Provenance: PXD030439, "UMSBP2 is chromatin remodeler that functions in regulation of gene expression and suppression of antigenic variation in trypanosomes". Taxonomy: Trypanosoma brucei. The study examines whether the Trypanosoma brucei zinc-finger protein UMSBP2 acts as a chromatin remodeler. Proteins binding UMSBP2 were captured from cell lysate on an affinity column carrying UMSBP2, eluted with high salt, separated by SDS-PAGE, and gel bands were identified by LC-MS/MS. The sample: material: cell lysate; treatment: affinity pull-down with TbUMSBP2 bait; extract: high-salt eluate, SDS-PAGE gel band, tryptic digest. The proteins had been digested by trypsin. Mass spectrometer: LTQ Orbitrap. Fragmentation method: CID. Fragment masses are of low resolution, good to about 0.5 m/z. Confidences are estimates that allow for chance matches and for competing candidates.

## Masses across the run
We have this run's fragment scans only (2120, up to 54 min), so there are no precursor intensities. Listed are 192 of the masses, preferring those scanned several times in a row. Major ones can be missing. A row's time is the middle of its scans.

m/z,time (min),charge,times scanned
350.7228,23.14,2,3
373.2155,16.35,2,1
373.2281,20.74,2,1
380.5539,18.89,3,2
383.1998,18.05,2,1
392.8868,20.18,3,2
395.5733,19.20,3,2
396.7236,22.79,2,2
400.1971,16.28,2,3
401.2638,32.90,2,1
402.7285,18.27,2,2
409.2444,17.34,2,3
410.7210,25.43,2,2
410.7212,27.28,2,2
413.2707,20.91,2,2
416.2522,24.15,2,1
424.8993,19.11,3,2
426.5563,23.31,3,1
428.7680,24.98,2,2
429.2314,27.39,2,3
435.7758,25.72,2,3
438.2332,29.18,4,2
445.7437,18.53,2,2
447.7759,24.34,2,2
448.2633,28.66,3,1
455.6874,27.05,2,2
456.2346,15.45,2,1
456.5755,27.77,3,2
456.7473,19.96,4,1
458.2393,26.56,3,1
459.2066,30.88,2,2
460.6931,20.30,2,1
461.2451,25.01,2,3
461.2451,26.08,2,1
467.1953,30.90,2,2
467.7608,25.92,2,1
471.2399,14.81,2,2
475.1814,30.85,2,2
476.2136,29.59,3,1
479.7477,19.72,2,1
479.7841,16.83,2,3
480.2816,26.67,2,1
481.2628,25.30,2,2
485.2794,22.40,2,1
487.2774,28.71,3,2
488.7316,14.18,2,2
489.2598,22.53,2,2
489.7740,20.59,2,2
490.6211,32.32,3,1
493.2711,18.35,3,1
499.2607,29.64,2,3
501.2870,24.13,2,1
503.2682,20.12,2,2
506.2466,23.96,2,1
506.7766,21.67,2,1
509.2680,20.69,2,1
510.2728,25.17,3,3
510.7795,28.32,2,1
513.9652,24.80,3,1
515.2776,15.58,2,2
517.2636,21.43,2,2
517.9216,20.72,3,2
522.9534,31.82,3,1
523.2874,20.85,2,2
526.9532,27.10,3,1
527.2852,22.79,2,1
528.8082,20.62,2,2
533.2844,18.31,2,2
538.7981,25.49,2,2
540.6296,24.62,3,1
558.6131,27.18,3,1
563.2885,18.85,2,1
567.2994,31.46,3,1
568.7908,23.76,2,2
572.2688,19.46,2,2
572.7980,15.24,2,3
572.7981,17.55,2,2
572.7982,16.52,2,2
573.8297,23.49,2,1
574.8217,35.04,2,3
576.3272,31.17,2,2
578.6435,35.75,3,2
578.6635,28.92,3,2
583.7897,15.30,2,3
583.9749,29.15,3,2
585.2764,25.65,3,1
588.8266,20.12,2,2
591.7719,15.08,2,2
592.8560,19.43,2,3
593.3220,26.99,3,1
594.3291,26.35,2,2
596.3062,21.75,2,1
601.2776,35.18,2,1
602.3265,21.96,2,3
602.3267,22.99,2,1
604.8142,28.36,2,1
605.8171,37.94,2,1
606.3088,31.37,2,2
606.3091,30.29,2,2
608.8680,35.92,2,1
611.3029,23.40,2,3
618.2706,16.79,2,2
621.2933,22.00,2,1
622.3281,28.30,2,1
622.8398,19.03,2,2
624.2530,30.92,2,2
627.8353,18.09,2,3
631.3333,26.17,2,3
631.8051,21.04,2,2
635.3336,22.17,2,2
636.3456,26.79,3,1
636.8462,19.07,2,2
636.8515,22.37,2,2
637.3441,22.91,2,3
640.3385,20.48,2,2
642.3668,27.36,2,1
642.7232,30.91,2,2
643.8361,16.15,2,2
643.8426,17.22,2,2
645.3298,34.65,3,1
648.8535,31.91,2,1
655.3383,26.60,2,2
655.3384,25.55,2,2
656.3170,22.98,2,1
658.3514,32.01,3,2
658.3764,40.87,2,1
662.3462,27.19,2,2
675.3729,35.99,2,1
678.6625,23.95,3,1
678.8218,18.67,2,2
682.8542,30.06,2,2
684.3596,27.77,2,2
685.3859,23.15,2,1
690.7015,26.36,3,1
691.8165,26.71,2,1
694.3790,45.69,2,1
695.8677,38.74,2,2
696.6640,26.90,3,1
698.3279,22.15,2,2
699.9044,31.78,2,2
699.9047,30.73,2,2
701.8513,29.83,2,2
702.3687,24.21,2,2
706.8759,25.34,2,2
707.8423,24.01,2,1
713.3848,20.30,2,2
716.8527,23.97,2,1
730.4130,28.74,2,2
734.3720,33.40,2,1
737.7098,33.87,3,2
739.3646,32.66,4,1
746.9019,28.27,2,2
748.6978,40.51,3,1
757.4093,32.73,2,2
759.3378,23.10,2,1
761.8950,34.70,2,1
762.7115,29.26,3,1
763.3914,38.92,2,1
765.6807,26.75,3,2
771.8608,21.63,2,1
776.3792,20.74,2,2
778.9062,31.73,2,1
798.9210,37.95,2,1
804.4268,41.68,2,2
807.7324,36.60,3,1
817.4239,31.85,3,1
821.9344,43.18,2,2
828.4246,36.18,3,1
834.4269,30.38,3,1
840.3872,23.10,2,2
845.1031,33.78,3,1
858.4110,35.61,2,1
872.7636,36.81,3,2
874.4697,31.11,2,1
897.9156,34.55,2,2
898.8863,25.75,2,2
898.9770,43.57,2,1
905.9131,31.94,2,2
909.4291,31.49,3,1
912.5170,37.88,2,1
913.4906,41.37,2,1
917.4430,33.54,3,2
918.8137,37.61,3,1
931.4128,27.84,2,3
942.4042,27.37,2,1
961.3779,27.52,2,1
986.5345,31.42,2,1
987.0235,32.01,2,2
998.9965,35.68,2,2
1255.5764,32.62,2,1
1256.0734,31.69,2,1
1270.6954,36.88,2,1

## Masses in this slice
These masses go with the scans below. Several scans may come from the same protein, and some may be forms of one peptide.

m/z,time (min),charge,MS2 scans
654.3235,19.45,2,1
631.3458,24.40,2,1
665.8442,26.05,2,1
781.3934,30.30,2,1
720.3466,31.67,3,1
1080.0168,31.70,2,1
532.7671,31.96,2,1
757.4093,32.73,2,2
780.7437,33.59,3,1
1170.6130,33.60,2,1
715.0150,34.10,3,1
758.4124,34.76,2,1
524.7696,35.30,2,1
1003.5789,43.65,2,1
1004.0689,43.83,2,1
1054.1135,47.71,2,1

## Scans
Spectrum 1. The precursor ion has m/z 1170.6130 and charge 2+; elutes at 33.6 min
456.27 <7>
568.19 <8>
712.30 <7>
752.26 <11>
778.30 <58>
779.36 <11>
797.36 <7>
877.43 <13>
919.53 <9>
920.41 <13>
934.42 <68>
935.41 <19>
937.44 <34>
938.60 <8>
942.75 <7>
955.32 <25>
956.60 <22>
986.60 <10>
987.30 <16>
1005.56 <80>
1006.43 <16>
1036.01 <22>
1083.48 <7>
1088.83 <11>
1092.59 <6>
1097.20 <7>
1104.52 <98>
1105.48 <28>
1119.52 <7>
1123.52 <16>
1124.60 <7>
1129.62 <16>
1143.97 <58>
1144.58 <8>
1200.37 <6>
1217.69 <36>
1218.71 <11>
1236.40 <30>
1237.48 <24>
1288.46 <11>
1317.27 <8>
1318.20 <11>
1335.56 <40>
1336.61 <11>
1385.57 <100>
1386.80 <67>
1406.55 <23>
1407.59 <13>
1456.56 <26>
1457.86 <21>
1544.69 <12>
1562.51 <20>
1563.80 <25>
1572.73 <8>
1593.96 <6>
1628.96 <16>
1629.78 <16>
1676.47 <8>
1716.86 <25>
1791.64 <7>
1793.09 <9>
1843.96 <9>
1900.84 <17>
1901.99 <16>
Assignments:
mz,ion
778.30,y7
877.43,y8 +V
934.42,y9 +G
1005.56,y10 +A
1104.52,y11 +V
1217.69,y12 +I
1288.46,y13 +A
1385.57,y14 +P
1456.56,y15 +A
1843.96,y19
1900.84,y20 +G
986.60,y21++ +A
1036.01,y22++ +V
1092.59,y23++ +L
712.30,b8
955.32,b11 +GDA
1123.52,b13 +PA
1236.40,b14 +I
1335.56,b15 +V
1406.55,b16 +A
1562.51,b18 +GV
1791.64,b20 +ND
987.30,y10-H2O
1200.37,y12-NH3
1083.48,y23-H2O++
752.26,b9-NH3
937.44,b11-H2O
1544.69,b18-H2O
779.36,y7 M+1
935.41,y9 M+1
938.60,b11-H2O M+1
1006.43,y10 M+1
1124.60,b13 M+1
1218.71,y12 M+1
1237.48,b14 M+1
1336.61,b15 M+1
1407.59,b16 M+1
1901.99,y20 M+1
Candidate peptides:
- GVLVAGQSGDAPAIVAGVNDSDLSK 0.99
Protein: Glyceraldehyde-3-phosphate dehydrogenase, putative (Tb09.211.1370, Q38E18)

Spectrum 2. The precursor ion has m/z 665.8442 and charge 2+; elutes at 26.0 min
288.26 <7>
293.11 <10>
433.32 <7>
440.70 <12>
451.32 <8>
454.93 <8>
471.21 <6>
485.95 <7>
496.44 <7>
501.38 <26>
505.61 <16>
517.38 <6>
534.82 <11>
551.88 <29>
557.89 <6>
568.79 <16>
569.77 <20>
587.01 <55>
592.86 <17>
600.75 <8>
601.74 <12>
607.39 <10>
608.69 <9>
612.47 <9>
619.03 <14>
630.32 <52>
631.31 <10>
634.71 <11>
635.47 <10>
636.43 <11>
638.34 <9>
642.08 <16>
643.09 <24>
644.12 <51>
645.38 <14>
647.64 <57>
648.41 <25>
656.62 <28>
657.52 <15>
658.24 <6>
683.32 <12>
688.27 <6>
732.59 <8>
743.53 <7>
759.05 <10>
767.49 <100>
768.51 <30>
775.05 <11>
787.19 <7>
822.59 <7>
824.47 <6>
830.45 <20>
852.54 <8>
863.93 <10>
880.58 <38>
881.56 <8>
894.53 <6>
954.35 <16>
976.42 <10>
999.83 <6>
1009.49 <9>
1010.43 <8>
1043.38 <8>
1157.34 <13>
Assignments:
mz,ion
288.26,y2 +LR
501.38,y4 +NV
630.32,y5 +E
767.49,y6 +H
880.58,y7 +L
1009.49,y8 +E
505.61,y8++
587.01,y9++ +Y
451.32,b4
830.45,b7 +LHE
496.44,y8-H2O++
433.32,b4-H2O
683.32,b6-H2O
631.31,y5 M+1
768.51,y6 M+1
881.56,y7 M+1
Candidate peptides:
- SAYELHENVLR 0.99
Protein: Proteasome regulatory non-ATP-ase subunit 9 (Tb10.61.0600, Q387U2)

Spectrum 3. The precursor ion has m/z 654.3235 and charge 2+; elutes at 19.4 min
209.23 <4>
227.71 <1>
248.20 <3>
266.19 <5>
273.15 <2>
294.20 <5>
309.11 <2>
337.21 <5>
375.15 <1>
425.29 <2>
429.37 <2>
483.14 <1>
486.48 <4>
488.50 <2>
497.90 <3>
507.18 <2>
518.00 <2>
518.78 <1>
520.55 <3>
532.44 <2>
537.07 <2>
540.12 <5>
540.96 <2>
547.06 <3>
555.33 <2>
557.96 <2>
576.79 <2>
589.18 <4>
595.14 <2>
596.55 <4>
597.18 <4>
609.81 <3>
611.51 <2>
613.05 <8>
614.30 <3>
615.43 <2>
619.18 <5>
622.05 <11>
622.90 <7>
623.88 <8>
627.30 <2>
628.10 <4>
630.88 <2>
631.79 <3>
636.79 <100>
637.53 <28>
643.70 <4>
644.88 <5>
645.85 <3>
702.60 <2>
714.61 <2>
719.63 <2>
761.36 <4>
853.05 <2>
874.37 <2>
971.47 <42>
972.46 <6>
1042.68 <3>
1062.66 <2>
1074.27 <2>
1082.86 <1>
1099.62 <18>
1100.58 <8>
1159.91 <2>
Assignments:
mz,ion
761.36,y7
874.37,y8 +L
971.47,y9 +P
486.48,y9++
1042.68,y10 +A
1099.62,y11 +G
209.23,b2 +AH
266.19,b3 +G
337.21,b4 +A
248.20,b3-H2O
972.46,y9 M+1
1100.58,y11 M+1
Candidate peptides:
- AHGAPLGDDEVAR 0.99
Protein: Transketolase (Tb08.11J15.550, Q57YL8)

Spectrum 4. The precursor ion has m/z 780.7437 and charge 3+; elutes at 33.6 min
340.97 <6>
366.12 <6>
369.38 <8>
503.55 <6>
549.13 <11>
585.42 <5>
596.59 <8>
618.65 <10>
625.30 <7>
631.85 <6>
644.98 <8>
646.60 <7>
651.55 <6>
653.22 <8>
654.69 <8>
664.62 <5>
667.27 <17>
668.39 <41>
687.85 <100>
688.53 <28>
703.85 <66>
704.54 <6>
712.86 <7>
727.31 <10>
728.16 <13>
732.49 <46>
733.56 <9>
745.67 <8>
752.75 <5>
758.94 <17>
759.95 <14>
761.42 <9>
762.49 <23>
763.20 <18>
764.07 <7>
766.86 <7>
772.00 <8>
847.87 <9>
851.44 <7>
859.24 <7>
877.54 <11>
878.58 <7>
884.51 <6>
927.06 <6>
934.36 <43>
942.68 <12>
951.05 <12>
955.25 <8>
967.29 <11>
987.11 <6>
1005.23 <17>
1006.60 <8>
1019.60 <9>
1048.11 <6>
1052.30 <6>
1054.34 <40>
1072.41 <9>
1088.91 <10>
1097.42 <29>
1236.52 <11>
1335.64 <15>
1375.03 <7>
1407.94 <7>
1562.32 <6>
Same neutral mass as scan 1, in a different charge state and at about the same time. The peaks in common include scan 1's b11, b14, b15 and y9.
Assignments:
mz,ion
549.13,y5
934.36,y9
644.98,y13++
951.05,y20++
625.30,b7
884.51,b10 +SGD
955.25,b11 +A
1052.30,b12 +P
1236.52,b14 +AI
618.65,b14++
1335.64,b15 +V
668.39,b15++
703.85,b16++ +A
732.49,b17++ +G
1054.34,b23++
1097.42,b24++ +S
859.24,y8-H2O
1088.91,b24-H2O++ or b24-NH3++
Candidate peptides:
- GVLVAGQSGDAPAIVAGVNDSDLSK 0.99
Protein: Glyceraldehyde-3-phosphate dehydrogenase, putative (Tb09.211.1370, Q38E18)

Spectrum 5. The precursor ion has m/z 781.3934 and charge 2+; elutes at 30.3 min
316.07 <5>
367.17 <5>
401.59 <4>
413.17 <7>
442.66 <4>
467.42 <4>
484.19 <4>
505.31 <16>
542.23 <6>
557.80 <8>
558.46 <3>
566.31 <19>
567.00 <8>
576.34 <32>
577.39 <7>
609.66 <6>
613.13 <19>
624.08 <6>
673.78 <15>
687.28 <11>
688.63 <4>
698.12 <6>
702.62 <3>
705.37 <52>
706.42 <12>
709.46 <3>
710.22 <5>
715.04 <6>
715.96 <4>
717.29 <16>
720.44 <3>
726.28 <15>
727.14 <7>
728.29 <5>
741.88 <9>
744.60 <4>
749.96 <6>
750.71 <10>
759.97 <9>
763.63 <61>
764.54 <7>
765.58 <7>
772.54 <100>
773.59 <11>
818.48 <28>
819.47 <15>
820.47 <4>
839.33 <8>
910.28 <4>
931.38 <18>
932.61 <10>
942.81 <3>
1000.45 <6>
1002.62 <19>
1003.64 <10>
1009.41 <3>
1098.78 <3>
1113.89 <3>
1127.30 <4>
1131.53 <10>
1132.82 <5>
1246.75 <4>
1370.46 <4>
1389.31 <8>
Assignments:
mz,ion
505.31,y4
576.34,y5 +A
705.37,y6 +E
818.48,y7 +I
1002.62,y9 +AL
1131.53,y10 +E
566.31,y10++
1246.75,y11 +D
673.78,y12++ +V
717.29,y13++ +S
316.07,b3 +ESV
687.28,y6-H2O
413.17,b4-H2O
542.23,b5-H2O
613.13,b6-H2O
726.28,b7-H2O
772.54,precursor-H2O++
577.39,y5 M+1
706.42,y6 M+1
727.14,b7-H2O M+1
819.47,y7 M+1
1003.64,y9 M+1
Candidate peptides:
- ESVDEALIEASKDR 0.99
Protein: Glyceraldehyde-3-phosphate dehydrogenase, putative (Tb09.211.1370, Q38E18)

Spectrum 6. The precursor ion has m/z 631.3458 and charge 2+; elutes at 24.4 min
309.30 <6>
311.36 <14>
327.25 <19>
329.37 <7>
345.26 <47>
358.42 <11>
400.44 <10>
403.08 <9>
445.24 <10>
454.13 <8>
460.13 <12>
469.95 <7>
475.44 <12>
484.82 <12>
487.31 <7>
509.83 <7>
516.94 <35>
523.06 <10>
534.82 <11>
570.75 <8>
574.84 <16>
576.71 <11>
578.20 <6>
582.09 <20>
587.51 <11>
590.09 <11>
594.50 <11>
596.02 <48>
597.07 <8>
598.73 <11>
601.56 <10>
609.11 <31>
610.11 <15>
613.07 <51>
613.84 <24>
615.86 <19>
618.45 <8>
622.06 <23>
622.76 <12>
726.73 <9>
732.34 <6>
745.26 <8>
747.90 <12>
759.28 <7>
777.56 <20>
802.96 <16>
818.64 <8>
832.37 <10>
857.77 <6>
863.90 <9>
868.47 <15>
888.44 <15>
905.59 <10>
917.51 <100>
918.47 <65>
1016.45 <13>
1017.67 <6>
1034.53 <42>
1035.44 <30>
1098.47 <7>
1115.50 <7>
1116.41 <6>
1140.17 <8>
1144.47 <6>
Assignments:
mz,ion
345.26,y3 +PTK
460.13,y4 +D
777.56,y7 +FGL
905.59,y8 +Q
1034.53,y9 +E
582.09,y10++ +K
917.51,b8
1115.50,b10 +PT
327.25,y3-H2O
888.44,y8-NH3
1098.47,b10-NH3
329.37,a3
918.47,b8 M+1
1035.44,y9 M+1
Candidate peptides:
- VKEQFGLDPTK 0.99
Protein: Transketolase (Tb08.11J15.550, Q57YL8)

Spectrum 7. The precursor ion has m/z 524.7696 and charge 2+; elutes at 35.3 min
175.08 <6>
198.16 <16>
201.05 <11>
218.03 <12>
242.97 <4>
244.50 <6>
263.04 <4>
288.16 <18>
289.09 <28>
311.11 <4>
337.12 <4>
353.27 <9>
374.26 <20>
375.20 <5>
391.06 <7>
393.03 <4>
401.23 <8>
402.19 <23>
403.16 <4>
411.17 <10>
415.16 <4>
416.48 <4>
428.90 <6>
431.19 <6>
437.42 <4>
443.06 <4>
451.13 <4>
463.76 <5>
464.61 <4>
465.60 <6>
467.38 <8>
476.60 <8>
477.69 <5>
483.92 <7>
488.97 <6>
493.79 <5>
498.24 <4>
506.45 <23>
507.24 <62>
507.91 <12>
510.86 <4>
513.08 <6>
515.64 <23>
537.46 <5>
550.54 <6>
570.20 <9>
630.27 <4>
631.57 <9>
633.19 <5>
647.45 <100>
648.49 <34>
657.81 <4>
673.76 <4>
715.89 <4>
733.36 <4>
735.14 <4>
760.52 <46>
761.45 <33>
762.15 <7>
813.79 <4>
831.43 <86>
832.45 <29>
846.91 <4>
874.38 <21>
Assignments:
mz,ion
175.08,y1 +R
288.16,y2 +L
401.23,y3 +L
647.45,y5 +DM
760.52,y6 +I
831.43,y7 +A
218.03,b2 +GC(cam)
289.09,b3 +A
402.19,b4 +I
874.38,b8
201.05,b2-NH3
733.36,a7
515.64,precursor-H2O++
403.16,b4 M+1
648.49,y5 M+1
832.45,y7 M+1
Candidate peptides:
- GC(cam)AIDMLLR 0.99
Protein: Glyceraldehyde-3-phosphate dehydrogenase, putative (Tb09.211.1370, Q38E18)

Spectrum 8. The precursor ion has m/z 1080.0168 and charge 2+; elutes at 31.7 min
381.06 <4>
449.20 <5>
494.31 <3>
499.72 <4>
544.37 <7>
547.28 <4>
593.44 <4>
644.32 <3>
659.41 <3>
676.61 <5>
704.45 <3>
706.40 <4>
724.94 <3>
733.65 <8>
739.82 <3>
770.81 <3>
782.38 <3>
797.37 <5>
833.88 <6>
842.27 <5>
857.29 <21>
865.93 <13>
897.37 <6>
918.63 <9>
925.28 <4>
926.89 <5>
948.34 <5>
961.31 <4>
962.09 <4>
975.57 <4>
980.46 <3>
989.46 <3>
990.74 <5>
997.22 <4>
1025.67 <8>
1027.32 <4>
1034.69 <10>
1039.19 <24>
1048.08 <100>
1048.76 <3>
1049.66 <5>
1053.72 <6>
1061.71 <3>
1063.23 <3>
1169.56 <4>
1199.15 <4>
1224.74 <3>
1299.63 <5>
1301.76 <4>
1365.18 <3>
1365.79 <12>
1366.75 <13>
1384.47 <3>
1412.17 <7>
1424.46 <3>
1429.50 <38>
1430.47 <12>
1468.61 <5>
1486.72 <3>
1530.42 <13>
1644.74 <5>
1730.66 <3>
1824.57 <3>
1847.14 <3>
Assignments:
mz,ion
961.31,y8
1169.56,y10 +AH
1429.50,y12 +PY
1530.42,y13 +T
1730.66,y15 +SI
865.93,y15++
1299.63,b12
842.27,y7-H2O
857.29,y15-H2O++ or y15-NH3++
1430.47,y12 M+1
Candidate peptides:
- VTLDSITPYAHTGM(ox)TTFC(cam)K 0.90
Protein: Glyceraldehyde-3-phosphate dehydrogenase, putative (Tb09.211.1370, Q38E18)

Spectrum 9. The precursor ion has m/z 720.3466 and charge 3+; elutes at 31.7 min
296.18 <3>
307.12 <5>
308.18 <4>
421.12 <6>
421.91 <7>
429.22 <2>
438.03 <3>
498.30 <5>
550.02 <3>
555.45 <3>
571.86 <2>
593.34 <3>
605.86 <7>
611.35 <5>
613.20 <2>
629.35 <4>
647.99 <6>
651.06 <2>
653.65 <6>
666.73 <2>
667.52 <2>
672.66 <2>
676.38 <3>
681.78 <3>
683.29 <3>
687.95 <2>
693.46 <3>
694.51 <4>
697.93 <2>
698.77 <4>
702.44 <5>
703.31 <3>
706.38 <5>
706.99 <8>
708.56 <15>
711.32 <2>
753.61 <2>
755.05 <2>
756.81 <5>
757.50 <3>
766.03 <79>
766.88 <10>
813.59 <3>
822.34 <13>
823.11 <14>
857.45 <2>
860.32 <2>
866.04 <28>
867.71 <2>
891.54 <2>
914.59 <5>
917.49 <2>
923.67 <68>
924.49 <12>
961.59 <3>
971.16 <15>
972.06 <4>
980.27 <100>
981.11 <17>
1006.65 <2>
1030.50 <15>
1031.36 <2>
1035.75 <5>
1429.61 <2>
The same neutral mass as scan 8, in a different charge state and at about the same time. Recurring here: that scan's y8, y12 and y15++.
Assignments:
mz,ion
307.12,y2 +C(cam)K
555.45,y4 +TF
860.32,y7 +GM(ox)T
961.59,y8 +T
550.02,y9++ +H
666.73,y11++ +YA
1429.61,y12 +P
766.03,y13++ +T
822.34,y14++ +I
866.04,y15++ +S
923.67,y16++ +D
980.27,y17++ +L
1030.50,y18++ +T
429.22,b4
629.35,b6 +SI
971.16,y17-H2O++
296.18,b3-H2O
498.30,b5-H2O
611.35,b6-H2O
Candidate peptides:
- VTLDSITPYAHTGM(ox)TTFC(cam)K 0.99
Protein: Glyceraldehyde-3-phosphate dehydrogenase, putative (Tb09.211.1370, Q38E18)

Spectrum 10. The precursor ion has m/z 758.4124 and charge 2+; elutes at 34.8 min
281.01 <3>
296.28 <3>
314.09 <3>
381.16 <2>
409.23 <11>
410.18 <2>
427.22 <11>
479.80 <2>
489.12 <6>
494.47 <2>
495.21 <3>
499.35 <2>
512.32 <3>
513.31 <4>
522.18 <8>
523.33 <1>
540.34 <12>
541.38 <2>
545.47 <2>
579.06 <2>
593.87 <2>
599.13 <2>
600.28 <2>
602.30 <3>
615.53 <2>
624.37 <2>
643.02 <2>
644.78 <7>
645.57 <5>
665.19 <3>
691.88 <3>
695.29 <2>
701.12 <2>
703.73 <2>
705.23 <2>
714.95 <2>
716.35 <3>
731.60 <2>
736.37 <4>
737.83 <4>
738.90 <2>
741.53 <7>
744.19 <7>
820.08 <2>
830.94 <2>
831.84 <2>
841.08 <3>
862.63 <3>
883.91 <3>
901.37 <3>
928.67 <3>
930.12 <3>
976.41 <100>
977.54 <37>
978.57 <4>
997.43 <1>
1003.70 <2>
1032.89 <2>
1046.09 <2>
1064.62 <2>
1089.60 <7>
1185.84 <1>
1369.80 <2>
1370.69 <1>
Assignments:
mz,ion
976.41,y9
1089.60,y10 +I
314.09,b3 +LIS
427.22,b4 +L
540.34,b5 +I
736.37,b7 +PV
296.28,b3-H2O
409.23,b4-H2O
512.32,a5
410.18,b4-H2O M+1
541.38,b5 M+1
977.54,y9 M+1
Candidate peptides:
- LISLIPVM(ox)NDADAK 0.99
Protein: Glyceraldehyde-3-phosphate dehydrogenase, putative (Tb09.211.1370, Q38E18)

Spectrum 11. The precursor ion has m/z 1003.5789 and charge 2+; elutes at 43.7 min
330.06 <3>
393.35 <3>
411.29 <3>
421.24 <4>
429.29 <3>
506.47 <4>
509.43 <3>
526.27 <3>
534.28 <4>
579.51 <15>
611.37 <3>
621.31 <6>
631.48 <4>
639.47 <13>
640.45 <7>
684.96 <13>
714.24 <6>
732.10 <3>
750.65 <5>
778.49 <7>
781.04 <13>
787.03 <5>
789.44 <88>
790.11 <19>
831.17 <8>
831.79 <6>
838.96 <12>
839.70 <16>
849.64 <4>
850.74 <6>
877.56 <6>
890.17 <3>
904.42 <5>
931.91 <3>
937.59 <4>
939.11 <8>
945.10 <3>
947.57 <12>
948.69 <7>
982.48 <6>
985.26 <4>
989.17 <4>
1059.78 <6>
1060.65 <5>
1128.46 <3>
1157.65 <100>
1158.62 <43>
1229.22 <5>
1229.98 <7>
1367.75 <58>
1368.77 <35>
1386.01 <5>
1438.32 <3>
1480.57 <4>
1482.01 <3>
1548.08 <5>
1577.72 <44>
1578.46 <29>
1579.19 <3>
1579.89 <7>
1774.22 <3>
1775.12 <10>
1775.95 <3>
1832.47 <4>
Assignments:
mz,ion
947.57,y10
1157.65,y12 +PI
579.51,y12++
1367.75,y14 +PI
1577.72,y16 +PL
789.44,y16++
838.96,y17++ +V
330.06,b3 +ISE
429.29,b4 +V
526.27,b5 +P
639.47,b6 +L
849.64,b8 +PI
1059.78,b10 +PI
1229.98,b12 +GI
1548.08,b15 +NGF
1775.12,b18 +GAV
411.29,b4-H2O
621.31,b6-H2O
611.37,a6
640.45,b6 M+1
948.69,y10 M+1
1158.62,y12 M+1
1368.77,y14 M+1
1775.95,b18 M+1
Candidate peptides:
- ISEVPLPIPIGINGFGAVGR 0.99
Protein: Glyceraldehyde-3-phosphate dehydrogenase, putative (Tb09.211.1370, Q38E18)

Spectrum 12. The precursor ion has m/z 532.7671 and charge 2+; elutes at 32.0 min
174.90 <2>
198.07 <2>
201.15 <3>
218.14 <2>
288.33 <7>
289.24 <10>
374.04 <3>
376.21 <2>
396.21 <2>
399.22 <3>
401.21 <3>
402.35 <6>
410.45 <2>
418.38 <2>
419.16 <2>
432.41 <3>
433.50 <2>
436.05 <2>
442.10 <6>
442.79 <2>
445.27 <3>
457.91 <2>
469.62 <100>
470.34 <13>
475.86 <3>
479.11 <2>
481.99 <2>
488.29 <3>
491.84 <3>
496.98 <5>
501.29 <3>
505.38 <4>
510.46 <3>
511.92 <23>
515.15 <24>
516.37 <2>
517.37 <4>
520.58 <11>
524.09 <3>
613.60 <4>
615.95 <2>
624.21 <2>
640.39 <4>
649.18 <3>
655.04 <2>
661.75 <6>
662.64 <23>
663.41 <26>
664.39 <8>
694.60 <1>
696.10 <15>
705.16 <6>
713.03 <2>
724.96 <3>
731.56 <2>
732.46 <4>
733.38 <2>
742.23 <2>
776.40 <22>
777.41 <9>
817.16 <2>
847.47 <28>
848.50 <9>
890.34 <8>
Against scan 7, this peptide measures about 16.00 Da heavier. Recurring here: scan 7's b2, b3, b4, y2 and y3. Moved by the same mass: that scan's b8 to 890.34, y5 to 663.41, y6 to 776.40, y7 to 847.47.
Assignments:
mz,ion
288.33,y2 +LR
401.21,y3 +L
663.41,y5 +DM(ox)
776.40,y6 +I
847.47,y7 +A
218.14,b2 +GC(cam)
289.24,b3 +A
402.35,b4 +I
517.37,b5 +D
890.34,b8 +M(ox)LL
848.50,y7 M+1
Candidate peptides:
- GC(cam)AIDM(ox)LLR 0.99
Protein: Glyceraldehyde-3-phosphate dehydrogenase, putative (Tb09.211.1370, Q38E18)

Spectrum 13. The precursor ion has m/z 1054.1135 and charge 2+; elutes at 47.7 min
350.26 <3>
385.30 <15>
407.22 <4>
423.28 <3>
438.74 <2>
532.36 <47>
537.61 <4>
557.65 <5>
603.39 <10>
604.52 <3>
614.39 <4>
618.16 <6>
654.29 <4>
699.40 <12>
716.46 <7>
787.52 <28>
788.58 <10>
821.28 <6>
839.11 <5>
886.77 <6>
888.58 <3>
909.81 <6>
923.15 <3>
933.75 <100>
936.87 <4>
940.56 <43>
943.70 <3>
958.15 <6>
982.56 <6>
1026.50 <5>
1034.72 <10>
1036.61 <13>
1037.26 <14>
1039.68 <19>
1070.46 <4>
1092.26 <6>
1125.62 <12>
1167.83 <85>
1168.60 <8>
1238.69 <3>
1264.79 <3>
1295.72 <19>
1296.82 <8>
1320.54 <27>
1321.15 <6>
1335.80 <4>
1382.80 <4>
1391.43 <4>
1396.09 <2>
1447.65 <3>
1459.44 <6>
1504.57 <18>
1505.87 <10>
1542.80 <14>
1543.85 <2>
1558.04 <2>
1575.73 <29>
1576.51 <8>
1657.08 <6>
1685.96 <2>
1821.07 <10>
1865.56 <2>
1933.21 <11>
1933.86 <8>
Assignments:
mz,ion
532.36,y4
603.39,y5 +A
716.46,y6 +L
787.52,y7 +A
886.77,y8 +V
1167.83,y11 +PLA
1238.69,y12 +A
1295.72,y13 +G
1382.80,y14 +S
1542.80,y15 +C(cam)
933.75,y18++ +PII
940.56,b9
1037.26,b10 +P
1320.54,b13 +LAV
1504.57,b15 +AL
1575.73,b16 +A
1933.21,b19 +PFI
699.40,y6-NH3
1558.04,b16-H2O
604.52,y5 M+1
788.58,y7 M+1
1296.82,y13 M+1
1543.85,y15 M+1
Candidate peptides:
- IQPIIC(cam)SGAPLAVALAPFIR 0.99
Protein: Glyceraldehyde-3-phosphate dehydrogenase, putative (Tb09.211.1370, Q38E18)

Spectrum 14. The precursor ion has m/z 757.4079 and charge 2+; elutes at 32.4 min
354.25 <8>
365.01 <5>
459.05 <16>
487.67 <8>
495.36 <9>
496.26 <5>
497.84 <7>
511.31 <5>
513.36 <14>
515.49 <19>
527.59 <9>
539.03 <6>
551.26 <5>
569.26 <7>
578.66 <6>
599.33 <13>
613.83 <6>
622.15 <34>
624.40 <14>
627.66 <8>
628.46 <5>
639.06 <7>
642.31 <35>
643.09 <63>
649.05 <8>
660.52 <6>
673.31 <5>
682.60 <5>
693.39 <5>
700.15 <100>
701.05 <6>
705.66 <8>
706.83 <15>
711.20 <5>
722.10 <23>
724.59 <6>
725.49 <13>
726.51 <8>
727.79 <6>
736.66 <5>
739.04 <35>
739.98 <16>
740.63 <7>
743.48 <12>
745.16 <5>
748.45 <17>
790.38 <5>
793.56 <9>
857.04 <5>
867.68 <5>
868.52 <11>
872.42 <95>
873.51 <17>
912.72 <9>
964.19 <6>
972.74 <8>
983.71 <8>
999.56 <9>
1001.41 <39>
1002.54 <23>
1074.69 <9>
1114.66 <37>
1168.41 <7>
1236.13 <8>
Assignments: nothing assigned
Candidate peptides: none found

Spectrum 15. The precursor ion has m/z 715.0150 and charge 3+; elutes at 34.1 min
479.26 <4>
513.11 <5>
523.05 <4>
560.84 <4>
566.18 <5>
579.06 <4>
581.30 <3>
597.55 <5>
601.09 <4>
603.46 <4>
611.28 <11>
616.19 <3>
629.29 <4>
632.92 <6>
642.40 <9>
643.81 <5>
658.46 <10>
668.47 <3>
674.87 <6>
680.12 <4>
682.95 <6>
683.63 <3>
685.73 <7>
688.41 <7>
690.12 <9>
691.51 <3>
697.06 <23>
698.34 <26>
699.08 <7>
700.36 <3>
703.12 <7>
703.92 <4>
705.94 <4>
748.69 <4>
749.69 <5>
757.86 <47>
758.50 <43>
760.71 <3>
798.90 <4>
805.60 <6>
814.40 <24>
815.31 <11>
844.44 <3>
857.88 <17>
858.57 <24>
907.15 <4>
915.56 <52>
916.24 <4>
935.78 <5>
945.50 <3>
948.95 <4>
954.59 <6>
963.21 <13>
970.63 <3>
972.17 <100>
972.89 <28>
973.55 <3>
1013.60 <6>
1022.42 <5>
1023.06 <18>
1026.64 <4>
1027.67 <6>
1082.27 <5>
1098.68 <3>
Against scan 9, the neutral mass is about 15.99 Da lighter. Shared peaks include scan 9's b6. Shifted by that mass, divided by the ion's charge: scan 9's y7 to 844.44, y8 to 945.50, y13++ to 757.86, y14++ to 814.40, y15++ to 857.88.
Assignments:
mz,ion
844.44,y7
945.50,y8 +T
757.86,y13++
814.40,y14++ +I
857.88,y15++ +S
915.56,y16++ +D
972.17,y17++ +L
629.29,b6
698.34,y12-H2O++
963.21,y17-H2O++
611.28,b6-H2O
Candidate peptides:
- VTLDSITPYAHTGMTTFC(cam)K 0.99
Protein: Glyceraldehyde-3-phosphate dehydrogenase, putative (Tb09.211.1370, Q38E18)

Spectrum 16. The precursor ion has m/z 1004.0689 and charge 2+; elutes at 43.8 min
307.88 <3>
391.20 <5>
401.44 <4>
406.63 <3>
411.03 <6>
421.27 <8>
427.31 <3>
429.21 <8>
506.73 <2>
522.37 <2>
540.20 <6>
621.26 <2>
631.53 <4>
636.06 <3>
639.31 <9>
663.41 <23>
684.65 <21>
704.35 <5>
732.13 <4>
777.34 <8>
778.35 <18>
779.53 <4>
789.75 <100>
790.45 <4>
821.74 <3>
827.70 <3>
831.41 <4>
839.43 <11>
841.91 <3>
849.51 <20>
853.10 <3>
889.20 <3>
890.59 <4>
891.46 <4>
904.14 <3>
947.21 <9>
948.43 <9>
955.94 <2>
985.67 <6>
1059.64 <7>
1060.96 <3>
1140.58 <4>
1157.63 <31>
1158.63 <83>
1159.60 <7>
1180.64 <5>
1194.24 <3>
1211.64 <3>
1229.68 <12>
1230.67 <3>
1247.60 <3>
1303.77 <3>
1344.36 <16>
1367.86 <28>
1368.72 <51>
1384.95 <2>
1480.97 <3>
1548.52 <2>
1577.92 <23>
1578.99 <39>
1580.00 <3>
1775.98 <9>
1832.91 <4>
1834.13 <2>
Compared with scan 11, this peptide measures about 0.98 Da heavier. Recurring here: that scan's b4, b6, b8, b10, b12, y16++ and y17++.
Assignments:
mz,ion
663.41,y7
778.35,y8 +N(deam)
891.46,y9 +I
948.43,y10 +G
1158.63,y12 +PI
1368.72,y14 +PI
684.65,y14++
1578.99,y16 +PL
789.75,y16++
839.43,y17++ +V
904.14,y18++ +E
429.21,b4
639.31,b6 +PL
849.51,b8 +PI
1059.64,b10 +PI
1229.68,b12 +GI
1775.98,b18
1832.91,b19 +G
1140.58,y12-H2O
621.26,b6-H2O
831.41,b8-H2O
1211.64,b12-H2O
1577.92,a16
779.53,y8 M+1
1159.60,y12 M+1
1230.67,b12 M+1
1580.00,y16 M+1
Candidate peptides:
- ISEVPLPIPIGIN(deam)GFGAVGR 0.99
Protein: Glyceraldehyde-3-phosphate dehydrogenase, putative (Tb09.211.1370, Q38E18)

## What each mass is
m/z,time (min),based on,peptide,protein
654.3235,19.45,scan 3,AHGAPLGDDEVAR,Tb08.11J15.550
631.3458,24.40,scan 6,VKEQFGLDPTK,Tb08.11J15.550
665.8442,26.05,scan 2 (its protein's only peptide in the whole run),SAYELHENVLR,Proteasome regulatory non-ATP-ase subunit 9 (Q387U2) (rests on one peptide)
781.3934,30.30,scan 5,ESVDEALIEASKDR,"Glyceraldehyde-3-phosphate dehydrogenase, putative (Q38E18)"
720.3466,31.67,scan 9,VTLDSITPYAHTGM(ox)TTFC(cam)K,"Glyceraldehyde-3-phosphate dehydrogenase, putative (Q38E18)"
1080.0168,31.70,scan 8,VTLDSITPYAHTGM(ox)TTFC(cam)K,"Glyceraldehyde-3-phosphate dehydrogenase, putative (Q38E18)"
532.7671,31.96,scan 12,GC(cam)AIDM(ox)LLR,"Glyceraldehyde-3-phosphate dehydrogenase, putative (Q38E18)"
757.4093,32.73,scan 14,unknown,-
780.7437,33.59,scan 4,GVLVAGQSGDAPAIVAGVNDSDLSK,"Glyceraldehyde-3-phosphate dehydrogenase, putative (Q38E18)"
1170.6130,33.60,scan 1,GVLVAGQSGDAPAIVAGVNDSDLSK,"Glyceraldehyde-3-phosphate dehydrogenase, putative (Q38E18)"
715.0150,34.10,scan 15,VTLDSITPYAHTGMTTFC(cam)K,"Glyceraldehyde-3-phosphate dehydrogenase, putative (Q38E18)"
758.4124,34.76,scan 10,LISLIPVM(ox)NDADAK,"Glyceraldehyde-3-phosphate dehydrogenase, putative (Q38E18)"
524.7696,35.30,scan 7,GC(cam)AIDMLLR,"Glyceraldehyde-3-phosphate dehydrogenase, putative (Q38E18)"
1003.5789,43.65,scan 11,ISEVPLPIPIGINGFGAVGR,"Glyceraldehyde-3-phosphate dehydrogenase, putative (Q38E18)"
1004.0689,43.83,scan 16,ISEVPLPIPIGIN(deam)GFGAVGR,"Glyceraldehyde-3-phosphate dehydrogenase, putative (Q38E18)"
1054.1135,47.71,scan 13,IQPIIC(cam)SGAPLAVALAPFIR,"Glyceraldehyde-3-phosphate dehydrogenase, putative (Q38E18)"

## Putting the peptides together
- Scans 1, 4, 5, 7, 8, 9, 10, 11, 12, 13, 15 and 16: 7 peptides of Glyceraldehyde-3-phosphate dehydrogenase, putative (Tb09.211.1370, Q38E18). These scans cover residues 8-27, 131-175, 215-233, 254-262, 270-283 and 338-351 of its 355 residues.
- Scans 3 and 6: 2 peptides of Transketolase (Tb08.11J15.550, Q57YL8). These scans cover residues 261-284 of its 669 residues.